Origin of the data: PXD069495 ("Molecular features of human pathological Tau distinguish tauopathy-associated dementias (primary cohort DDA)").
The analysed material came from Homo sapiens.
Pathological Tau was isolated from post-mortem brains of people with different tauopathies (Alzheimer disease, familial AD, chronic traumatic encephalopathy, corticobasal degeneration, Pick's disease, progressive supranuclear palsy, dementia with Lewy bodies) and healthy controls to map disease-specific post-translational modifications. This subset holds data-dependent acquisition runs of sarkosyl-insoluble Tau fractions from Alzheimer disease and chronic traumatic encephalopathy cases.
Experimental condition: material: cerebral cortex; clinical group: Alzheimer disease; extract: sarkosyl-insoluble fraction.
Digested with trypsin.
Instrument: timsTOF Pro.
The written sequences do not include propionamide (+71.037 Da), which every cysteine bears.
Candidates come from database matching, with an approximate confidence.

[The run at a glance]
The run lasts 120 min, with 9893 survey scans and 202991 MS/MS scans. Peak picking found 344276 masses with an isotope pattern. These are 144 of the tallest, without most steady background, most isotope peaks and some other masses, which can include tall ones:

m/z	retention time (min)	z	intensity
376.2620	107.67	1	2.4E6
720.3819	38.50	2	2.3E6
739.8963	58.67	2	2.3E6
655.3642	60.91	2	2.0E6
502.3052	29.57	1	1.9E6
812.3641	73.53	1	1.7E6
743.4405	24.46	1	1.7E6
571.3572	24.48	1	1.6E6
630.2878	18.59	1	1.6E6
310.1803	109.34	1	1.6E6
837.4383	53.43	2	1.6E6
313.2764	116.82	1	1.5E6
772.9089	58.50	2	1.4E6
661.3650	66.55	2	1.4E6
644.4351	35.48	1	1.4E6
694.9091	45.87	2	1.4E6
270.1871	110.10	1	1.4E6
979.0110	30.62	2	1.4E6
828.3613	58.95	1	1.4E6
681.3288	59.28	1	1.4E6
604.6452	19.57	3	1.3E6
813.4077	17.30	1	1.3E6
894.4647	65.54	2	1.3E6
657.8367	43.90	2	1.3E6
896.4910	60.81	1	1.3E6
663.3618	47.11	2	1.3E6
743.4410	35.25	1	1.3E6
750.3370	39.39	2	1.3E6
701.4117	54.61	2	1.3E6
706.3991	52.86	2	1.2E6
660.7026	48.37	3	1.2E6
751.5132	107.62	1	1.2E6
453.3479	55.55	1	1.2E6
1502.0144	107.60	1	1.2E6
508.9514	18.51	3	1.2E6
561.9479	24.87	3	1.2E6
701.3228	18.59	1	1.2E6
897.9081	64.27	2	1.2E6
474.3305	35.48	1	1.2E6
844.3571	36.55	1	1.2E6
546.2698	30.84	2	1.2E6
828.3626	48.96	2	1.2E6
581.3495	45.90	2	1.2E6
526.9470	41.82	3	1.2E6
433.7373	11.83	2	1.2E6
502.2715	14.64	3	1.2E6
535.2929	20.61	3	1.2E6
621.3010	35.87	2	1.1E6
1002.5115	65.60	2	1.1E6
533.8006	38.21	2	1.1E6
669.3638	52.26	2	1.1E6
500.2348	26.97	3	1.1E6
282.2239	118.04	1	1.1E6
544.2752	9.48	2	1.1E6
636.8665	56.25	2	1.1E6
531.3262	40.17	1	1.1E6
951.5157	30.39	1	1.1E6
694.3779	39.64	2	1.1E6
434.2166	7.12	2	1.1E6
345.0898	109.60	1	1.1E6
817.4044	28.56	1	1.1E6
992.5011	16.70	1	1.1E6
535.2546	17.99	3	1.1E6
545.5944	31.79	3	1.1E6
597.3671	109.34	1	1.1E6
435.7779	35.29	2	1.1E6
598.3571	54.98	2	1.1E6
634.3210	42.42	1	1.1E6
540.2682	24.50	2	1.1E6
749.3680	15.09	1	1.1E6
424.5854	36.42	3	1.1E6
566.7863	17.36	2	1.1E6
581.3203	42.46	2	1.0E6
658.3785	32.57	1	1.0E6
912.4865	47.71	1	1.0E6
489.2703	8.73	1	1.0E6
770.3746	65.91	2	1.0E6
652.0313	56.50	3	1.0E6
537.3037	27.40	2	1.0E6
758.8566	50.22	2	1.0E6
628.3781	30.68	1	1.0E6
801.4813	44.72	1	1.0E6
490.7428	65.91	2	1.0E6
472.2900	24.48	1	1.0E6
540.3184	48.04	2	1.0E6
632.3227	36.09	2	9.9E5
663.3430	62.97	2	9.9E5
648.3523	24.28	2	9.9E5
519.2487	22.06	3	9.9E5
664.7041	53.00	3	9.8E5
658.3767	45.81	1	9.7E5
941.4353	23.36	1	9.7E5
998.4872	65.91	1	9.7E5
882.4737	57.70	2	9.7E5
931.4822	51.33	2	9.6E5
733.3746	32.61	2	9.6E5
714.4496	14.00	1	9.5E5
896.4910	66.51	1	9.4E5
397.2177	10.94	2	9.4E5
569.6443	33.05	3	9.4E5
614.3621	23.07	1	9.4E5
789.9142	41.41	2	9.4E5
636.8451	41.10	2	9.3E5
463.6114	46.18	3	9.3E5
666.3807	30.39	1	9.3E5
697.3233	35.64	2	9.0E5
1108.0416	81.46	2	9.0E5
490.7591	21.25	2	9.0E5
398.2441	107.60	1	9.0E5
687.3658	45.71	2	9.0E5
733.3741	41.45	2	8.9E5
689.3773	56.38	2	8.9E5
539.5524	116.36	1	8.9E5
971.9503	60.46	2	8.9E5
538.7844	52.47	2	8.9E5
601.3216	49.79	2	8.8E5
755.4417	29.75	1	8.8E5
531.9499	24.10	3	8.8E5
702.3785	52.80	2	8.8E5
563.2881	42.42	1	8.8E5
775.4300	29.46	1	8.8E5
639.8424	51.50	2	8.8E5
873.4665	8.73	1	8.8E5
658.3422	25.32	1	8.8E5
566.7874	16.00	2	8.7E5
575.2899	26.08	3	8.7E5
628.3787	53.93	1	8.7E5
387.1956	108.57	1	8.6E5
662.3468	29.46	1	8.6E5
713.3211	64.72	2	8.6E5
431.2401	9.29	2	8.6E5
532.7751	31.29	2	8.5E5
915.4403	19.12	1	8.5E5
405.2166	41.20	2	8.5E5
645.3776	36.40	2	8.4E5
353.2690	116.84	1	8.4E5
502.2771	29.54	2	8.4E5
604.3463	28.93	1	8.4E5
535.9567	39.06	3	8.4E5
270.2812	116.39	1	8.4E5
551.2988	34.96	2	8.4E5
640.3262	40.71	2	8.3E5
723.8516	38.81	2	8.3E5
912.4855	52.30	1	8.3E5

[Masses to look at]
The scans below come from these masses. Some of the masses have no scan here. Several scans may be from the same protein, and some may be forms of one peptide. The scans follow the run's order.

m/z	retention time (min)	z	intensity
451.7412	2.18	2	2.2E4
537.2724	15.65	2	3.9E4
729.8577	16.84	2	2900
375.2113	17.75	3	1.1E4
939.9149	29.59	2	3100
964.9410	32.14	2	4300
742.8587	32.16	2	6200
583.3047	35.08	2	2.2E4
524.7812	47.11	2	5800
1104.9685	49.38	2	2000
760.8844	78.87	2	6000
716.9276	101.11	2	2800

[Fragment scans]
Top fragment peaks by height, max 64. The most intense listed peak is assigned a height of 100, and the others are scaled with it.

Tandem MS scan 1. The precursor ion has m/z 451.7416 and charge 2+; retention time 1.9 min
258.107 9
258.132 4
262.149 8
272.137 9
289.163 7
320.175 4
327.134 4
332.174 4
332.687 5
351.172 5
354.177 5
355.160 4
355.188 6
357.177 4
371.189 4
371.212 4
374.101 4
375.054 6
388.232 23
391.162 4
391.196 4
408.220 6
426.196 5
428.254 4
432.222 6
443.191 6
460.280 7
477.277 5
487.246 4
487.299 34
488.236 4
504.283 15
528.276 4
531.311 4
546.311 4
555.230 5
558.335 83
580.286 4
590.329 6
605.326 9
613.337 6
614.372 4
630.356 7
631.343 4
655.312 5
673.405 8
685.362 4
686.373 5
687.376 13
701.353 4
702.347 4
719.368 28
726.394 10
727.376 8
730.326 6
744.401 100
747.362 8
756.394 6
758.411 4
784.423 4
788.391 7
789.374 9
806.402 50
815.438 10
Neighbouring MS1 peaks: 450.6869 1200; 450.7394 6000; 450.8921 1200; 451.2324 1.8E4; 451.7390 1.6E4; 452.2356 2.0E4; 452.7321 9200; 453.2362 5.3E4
Peaks accounted for: 289.163 y2 +NR, 388.232 y3 +V, 487.299 y4 +V, 558.335 y5 +A, 687.376 y6 +E, 744.401 y7 +G, 815.438 y8 +A, 408.220 y8++, 272.137 y2-NH3, 726.394 y7-H2O, 727.376 y7-NH3, 327.134 b4-H2O, 258.107 internal AGE, 357.177 internal GEAV
Ranking:
1. SAGEAVVNR (99%)

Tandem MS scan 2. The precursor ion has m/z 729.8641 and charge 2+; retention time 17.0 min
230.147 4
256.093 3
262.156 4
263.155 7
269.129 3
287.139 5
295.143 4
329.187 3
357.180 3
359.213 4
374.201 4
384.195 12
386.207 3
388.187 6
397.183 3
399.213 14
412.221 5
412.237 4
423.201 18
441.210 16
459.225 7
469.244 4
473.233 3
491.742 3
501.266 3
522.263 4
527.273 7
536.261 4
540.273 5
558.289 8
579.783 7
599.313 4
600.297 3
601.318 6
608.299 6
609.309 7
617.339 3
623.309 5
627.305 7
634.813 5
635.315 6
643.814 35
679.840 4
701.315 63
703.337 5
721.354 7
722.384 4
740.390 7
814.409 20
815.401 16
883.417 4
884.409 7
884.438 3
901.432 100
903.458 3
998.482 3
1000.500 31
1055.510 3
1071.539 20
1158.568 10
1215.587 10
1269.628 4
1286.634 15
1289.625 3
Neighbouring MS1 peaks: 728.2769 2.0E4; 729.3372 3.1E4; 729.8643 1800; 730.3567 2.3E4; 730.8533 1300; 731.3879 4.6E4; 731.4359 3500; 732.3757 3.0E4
Peaks accounted for: 262.156 y2 +SR, 399.213 y3 +H, 527.273 y4 +Q, 701.315 y5 +C, 814.409 y6 +I, 901.432 y7 +S, 1000.500 y8 +V, 1071.539 y9 +A, 1158.568 y10 +S, 579.783 y10++, 1215.587 y11 +G, 608.299 y11++, 1286.634 y12 +A, 643.814 y12++, 388.187 b5, 459.225 b6 +A, 558.289 b7 +V, 883.417 y7-H2O, 884.409 y7-NH3, 491.742 y8-H2O++, 634.813 y12-H2O++, 635.315 y12-NH3++, 441.210 b6-H2O, 540.273 b7-H2O, 627.305 b8-H2O, 740.390 b9-H2O, 721.354 precursor-NH3++
Ranking:
1. TAAGSAVSICQHSR (99%)

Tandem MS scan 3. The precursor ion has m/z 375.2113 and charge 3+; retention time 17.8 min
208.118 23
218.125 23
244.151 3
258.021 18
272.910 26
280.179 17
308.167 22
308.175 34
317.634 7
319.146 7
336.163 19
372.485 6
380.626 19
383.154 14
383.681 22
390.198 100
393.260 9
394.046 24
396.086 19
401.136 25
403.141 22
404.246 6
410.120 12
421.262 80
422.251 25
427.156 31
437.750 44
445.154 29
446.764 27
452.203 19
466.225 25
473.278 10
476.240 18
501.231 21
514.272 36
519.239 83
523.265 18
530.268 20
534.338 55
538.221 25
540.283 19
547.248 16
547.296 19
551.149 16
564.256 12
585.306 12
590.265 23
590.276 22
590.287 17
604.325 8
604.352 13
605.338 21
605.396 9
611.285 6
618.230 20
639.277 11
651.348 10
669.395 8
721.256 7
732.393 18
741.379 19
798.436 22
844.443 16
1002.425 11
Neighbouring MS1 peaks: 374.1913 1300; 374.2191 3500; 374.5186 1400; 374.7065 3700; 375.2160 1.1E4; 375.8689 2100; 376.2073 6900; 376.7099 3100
Peaks accounted for: 390.198 y3 +ENK, 519.239 y4 +E, 590.276 y5 +A, 534.338 b5, 501.231 y4-H2O, 798.436 y7-H2O, 280.179 a3
Ranking:
1. IHGIIAEENK (99%)

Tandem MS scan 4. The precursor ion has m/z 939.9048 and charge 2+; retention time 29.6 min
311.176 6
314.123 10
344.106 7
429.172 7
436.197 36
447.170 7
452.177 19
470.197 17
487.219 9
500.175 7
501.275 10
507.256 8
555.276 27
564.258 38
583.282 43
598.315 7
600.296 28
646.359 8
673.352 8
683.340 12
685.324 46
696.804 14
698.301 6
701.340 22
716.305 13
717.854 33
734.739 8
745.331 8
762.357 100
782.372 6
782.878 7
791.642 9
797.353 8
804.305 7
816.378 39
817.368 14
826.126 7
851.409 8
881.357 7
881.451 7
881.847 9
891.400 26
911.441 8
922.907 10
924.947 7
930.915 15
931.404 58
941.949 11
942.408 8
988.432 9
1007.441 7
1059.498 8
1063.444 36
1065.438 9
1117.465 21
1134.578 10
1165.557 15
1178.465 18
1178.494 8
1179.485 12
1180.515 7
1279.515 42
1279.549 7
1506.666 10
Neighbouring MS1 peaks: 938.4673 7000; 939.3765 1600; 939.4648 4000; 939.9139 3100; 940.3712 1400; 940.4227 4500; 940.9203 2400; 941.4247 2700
Peaks accounted for: 436.197 y3 +CSR, 564.258 y4 +Q, 762.357 y6 +PT, 891.400 y7 +E, 1063.444 y9 +GD, 1178.465 y10 +N[+0.9840], 1279.515 y11 +T, 696.804 y12++ +L, 1506.666 y13 +N, 797.353 y14++ +S, 487.219 b5, 600.296 b6 +L, 701.340 b7 +T, 816.378 b8 +N[+0.9840], 988.432 b10 +GD, 1117.465 b11 +E, 745.331 y6-NH3, 881.357 y16-H2O++, 881.847 y16-NH3++, 470.197 b5-NH3, 583.282 b6-NH3, 683.340 b7-H2O, 673.352 a7, 930.915 precursor-H2O++, 931.404 precursor-NH3++
Ranking:
1. VGESNLTN[+0.9840]GDEPTQCSR (90%)

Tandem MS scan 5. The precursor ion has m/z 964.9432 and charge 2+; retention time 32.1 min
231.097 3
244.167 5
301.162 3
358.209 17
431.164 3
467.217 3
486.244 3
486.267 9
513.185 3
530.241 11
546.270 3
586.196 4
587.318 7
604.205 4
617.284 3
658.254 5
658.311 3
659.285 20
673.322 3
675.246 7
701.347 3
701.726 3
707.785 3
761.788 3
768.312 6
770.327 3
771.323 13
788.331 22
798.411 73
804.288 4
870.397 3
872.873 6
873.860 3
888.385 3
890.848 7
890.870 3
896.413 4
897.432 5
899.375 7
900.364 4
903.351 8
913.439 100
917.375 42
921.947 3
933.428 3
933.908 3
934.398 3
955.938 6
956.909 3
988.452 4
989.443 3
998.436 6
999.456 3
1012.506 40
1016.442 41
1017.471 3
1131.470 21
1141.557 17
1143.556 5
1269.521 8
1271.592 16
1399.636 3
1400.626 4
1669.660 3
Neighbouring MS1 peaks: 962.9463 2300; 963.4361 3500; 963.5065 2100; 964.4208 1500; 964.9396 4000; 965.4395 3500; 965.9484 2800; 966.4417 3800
Peaks accounted for: 244.167 y2 +PK, 358.209 y3 +N, 486.267 y4 +Q, 587.318 y5 +T, 798.411 y7 +PN, 913.439 y8 +D, 1012.506 y9 +V, 1141.557 y10 +E, 1399.636 y12 +EE, 872.873 y15++ +SEE, 530.241 b5, 659.285 b6 +E, 788.331 b7 +E, 917.375 b8 +E, 1016.442 b9 +V, 1131.470 b10 +D, 896.413 y8-NH3, 770.327 b7-H2O, 998.436 b9-H2O, 988.452 a9, 955.938 precursor-H2O++
Ranking:
1. AISEEEEEVDPNTQNPK (99%)

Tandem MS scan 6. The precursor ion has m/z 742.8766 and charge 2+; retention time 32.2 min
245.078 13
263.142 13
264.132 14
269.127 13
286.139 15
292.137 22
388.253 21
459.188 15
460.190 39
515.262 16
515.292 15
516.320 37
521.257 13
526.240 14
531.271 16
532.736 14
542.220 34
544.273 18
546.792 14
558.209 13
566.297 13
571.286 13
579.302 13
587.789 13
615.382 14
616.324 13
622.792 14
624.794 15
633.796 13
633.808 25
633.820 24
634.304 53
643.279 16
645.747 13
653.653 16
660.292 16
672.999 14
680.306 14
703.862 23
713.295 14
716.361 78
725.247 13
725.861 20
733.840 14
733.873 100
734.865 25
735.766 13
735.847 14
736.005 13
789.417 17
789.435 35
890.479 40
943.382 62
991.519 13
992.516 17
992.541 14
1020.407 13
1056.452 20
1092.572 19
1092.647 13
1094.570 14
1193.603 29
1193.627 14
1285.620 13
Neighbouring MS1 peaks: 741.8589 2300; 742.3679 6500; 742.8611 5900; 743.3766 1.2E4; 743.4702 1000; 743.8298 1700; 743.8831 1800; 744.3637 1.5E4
Peaks accounted for: 388.253 y3 +LQK, 516.320 y4 +Q, 615.382 y5 +V, 789.435 y6 +C, 890.479 y7 +T, 991.519 y8 +T, 1092.572 y9 +T, 546.792 y9++, 1193.627 y10 +T, 264.132 a2, 733.873 precursor-H2O++, 515.262 internal CVQL
Ranking:
1. QYTTTTCVQLQK (99%)

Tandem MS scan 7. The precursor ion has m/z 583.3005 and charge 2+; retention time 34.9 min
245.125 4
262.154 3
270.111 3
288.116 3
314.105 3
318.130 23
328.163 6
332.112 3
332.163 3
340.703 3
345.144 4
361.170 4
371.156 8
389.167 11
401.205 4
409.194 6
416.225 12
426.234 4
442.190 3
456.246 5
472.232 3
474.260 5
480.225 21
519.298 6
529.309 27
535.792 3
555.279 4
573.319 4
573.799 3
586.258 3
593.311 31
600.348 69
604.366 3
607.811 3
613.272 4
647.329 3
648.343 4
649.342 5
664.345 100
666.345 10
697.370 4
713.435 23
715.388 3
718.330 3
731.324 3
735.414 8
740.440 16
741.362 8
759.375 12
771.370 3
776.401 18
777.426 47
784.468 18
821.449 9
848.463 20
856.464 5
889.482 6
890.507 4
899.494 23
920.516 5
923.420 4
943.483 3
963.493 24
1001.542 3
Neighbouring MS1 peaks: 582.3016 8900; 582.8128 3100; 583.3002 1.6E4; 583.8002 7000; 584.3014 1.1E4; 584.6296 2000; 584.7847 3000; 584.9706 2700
Peaks accounted for: 262.154 y2 +SR, 409.194 y3 +M[+15.9949], 480.225 y4 +A, 593.311 y5 +L, 664.345 y6 +A, 777.426 y7 +I, 848.463 y8 +A, 963.493 y9 +D, 318.130 b3 +TTD, 389.167 b4 +A, 245.125 y2-NH3, 529.309 y5-CH4SO, 600.348 y6-CH4SO, 647.329 y6-NH3, 713.435 y7-CH4SO, 784.468 y8-CH4SO, 416.225 y8-NH3++, 899.494 y9-CH4SO, 371.156 b4-H2O, 555.279 b6-H2O, 361.170 a4, 332.163 internal LAM[+15.9949], 401.205 internal TDAI
Ranking:
1. TTDAIALAM[+15.9949]SR (99%)

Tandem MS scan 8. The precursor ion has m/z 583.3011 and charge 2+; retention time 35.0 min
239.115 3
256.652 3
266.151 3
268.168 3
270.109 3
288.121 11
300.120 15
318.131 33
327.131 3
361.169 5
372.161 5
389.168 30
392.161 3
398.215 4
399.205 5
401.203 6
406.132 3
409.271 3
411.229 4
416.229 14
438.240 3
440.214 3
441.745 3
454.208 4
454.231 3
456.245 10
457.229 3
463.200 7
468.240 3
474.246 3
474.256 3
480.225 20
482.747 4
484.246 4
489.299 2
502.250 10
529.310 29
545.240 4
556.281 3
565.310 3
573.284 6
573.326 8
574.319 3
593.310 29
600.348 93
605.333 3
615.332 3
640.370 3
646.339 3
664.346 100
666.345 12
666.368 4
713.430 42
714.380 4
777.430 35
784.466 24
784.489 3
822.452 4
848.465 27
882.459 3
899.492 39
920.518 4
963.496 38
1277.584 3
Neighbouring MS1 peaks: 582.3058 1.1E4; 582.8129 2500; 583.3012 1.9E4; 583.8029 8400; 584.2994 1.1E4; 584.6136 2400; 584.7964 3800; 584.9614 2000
Same precursor as scan 7 and at about the same time. The peaks in common include that scan's b3, b4, y4, y5, y6, y7, y8 and y9.
Peaks accounted for: 480.225 y4, 593.310 y5 +L, 664.346 y6 +A, 777.430 y7 +I, 848.465 y8 +A, 963.496 y9 +D, 318.131 b3 +TTD, 389.168 b4 +A, 502.250 b5 +I, 573.284 b6 +A, 392.161 y3-NH3, 463.200 y4-NH3, 529.310 y5-CH4SO, 600.348 y6-CH4SO, 646.339 y6-H2O, 713.430 y7-CH4SO, 784.466 y8-CH4SO, 416.229 y8-NH3++, 899.492 y9-CH4SO, 300.120 b3-H2O, 484.246 b5-H2O, 474.256 a5, 270.109 internal TDA-H2O, 288.121 internal TDA, 401.203 internal TDAI
Ranking:
1. TTDAIALAM[+15.9949]SR (99%)

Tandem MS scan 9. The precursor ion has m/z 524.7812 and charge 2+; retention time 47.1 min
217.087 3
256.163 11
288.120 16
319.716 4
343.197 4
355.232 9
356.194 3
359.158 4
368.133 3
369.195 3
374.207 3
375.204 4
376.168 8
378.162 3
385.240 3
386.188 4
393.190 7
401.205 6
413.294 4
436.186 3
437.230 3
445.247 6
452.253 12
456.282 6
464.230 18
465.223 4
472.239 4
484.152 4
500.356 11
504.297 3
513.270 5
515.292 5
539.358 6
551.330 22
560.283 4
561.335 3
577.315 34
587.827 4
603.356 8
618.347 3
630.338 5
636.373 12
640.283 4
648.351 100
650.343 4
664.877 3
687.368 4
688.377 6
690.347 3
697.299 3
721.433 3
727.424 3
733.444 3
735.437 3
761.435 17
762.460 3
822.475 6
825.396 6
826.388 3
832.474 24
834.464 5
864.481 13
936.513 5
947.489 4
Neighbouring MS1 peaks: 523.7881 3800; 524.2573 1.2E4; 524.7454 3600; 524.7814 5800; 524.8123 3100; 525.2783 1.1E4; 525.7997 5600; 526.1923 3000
Peaks accounted for: 393.190 y3 +MSR, 464.230 y4 +A, 577.315 y5 +L, 648.351 y6 +A, 761.435 y7 +I, 832.474 y8 +A, 947.489 y9 +D, 288.120 b3 +TDA, 401.205 b4 +I, 472.239 b5 +A, 376.168 y3-NH3, 560.283 y5-NH3, 630.338 y6-H2O
Ranking:
1. TDAIALAMSR (99%)

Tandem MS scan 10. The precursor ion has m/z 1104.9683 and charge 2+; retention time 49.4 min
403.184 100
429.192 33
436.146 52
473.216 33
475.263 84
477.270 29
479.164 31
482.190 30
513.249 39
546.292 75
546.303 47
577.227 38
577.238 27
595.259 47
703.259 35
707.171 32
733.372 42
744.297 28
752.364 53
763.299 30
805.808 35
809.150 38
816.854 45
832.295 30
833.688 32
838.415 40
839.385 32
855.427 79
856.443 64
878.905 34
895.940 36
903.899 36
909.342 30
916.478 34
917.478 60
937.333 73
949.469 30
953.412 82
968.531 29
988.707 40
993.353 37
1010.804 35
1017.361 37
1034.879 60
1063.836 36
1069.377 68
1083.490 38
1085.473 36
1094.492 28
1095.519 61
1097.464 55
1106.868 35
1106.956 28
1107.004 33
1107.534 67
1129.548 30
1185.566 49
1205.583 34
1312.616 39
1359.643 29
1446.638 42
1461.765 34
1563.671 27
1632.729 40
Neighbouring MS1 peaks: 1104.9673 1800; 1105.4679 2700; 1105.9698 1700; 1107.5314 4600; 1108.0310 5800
Peaks accounted for: 475.263 y4, 546.303 y5 +A, 916.478 y8 +PSW, 1185.566 y11 +GPD, 1446.638 y13 +CS, 1632.729 y15 +AD, 816.854 y15++, 953.412 y17++ +VC, 403.184 b4, 577.227 b5 +C, 763.299 b7 +AD, 937.333 b8 +C, 909.342 a8
Ranking:
1. SSEVCADCSGPDPSWASVNR (90%)

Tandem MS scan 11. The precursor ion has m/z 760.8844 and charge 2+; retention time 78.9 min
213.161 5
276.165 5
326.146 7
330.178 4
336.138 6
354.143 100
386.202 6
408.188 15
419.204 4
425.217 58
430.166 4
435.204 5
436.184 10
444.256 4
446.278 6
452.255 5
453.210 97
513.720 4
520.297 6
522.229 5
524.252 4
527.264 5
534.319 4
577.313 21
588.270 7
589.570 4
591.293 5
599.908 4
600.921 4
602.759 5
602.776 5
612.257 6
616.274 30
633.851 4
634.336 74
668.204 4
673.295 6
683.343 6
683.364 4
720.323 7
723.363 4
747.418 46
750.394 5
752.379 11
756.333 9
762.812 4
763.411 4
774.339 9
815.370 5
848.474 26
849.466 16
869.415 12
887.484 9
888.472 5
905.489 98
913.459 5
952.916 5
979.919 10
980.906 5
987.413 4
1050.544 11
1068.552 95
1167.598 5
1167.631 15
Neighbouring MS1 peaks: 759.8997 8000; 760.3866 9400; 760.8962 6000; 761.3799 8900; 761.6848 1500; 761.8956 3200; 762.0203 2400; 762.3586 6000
Peaks accounted for: 276.165 y2 +TR, 520.297 y4 +ML, 577.313 y5 +G, 634.336 y6 +G, 747.418 y7 +L, 848.474 y8 +T, 905.489 y9 +G, 1068.552 y10 +Y, 1167.631 y11 +V, 354.143 b4, 453.210 b5 +V, 616.274 b6 +Y, 673.295 b7 +G, 774.339 b8 +T, 887.484 y9-H2O, 888.472 y9-NH3, 1050.544 y10-H2O, 435.204 b5-H2O, 436.184 b5-NH3, 756.333 b8-H2O, 869.415 b9-H2O, 326.146 a4, 425.217 a5, 752.379 precursor-NH3++
Ranking:
1. [-18.0106]-EGGQVYGTLGGMLTR (70%)

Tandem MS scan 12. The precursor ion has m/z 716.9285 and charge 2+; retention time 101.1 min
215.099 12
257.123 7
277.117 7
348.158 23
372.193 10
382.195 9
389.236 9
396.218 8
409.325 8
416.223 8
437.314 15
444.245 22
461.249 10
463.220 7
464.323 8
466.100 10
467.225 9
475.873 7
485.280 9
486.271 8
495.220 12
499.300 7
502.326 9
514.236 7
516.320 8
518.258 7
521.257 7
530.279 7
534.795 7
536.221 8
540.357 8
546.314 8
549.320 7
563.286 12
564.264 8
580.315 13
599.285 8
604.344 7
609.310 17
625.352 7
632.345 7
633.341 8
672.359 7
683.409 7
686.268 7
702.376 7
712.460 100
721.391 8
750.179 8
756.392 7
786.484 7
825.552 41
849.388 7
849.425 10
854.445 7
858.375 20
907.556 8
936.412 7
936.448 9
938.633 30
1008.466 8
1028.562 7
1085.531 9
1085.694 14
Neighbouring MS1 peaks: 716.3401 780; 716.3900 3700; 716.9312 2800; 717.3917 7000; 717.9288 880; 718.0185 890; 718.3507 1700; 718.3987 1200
Peaks accounted for: 389.236 y3 +IEK, 502.326 y4 +L, 712.460 y6 +PL, 825.552 y7 +L, 938.633 y8 +L, 1085.694 y9 +F, 348.158 b3 +FAE, 495.220 b4 +F, 721.391 b6 +LL, 467.225 a4, 437.314 internal LLPL
Ranking:
1. FAEFLLPLLIEK (99%)

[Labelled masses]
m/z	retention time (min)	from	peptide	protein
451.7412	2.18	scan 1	SAGEAVVNR	PSMB9
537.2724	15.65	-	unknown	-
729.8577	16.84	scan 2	TAAGSAVSICQHSR	HTT
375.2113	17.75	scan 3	IHGIIAEENK	TBC1D9B
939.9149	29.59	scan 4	VGESNLTN[+0.9840]GDEPTQCSR	MMS19
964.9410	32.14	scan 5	AISEEEEEVDPNTQNPK	HTT
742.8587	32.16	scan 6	QYTTTTCVQLQK	HTT
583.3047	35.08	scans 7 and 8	TTDAIALAM[+15.9949]SR	PSMB9
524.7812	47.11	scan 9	TDAIALAMSR	PSMB9
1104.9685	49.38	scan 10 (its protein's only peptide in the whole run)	SSEVCADCSGPDPSWASVNR	GIT2 (rests on one peptide)
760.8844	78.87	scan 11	[-18.0106]-EGGQVYGTLGGMLTR (uncertain)	PSMB9, if the peptide is right
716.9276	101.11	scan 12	FAEFLLPLLIEK	MMS19

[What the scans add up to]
- Scans 1, 7, 8 and 9: 3 peptides of Proteasome subunit beta type-9 (PSMB9, P28065). These scans cover residues 41-49 and 175-185 of its 219 residues. Scan 11 may belong here too.
- Scans 2, 5 and 6: 3 peptides of Huntingtin (HTT, P42858). These scans cover residues 269-282, 1435-1446 and 2338-2354 of its 3142 residues.
- Scans 4 and 12: 2 peptides of MMS19 nucleotide excision repair protein homolog (MMS19, Q96T76). These scans cover residues 255-266 and 535-551 of its 1030 residues.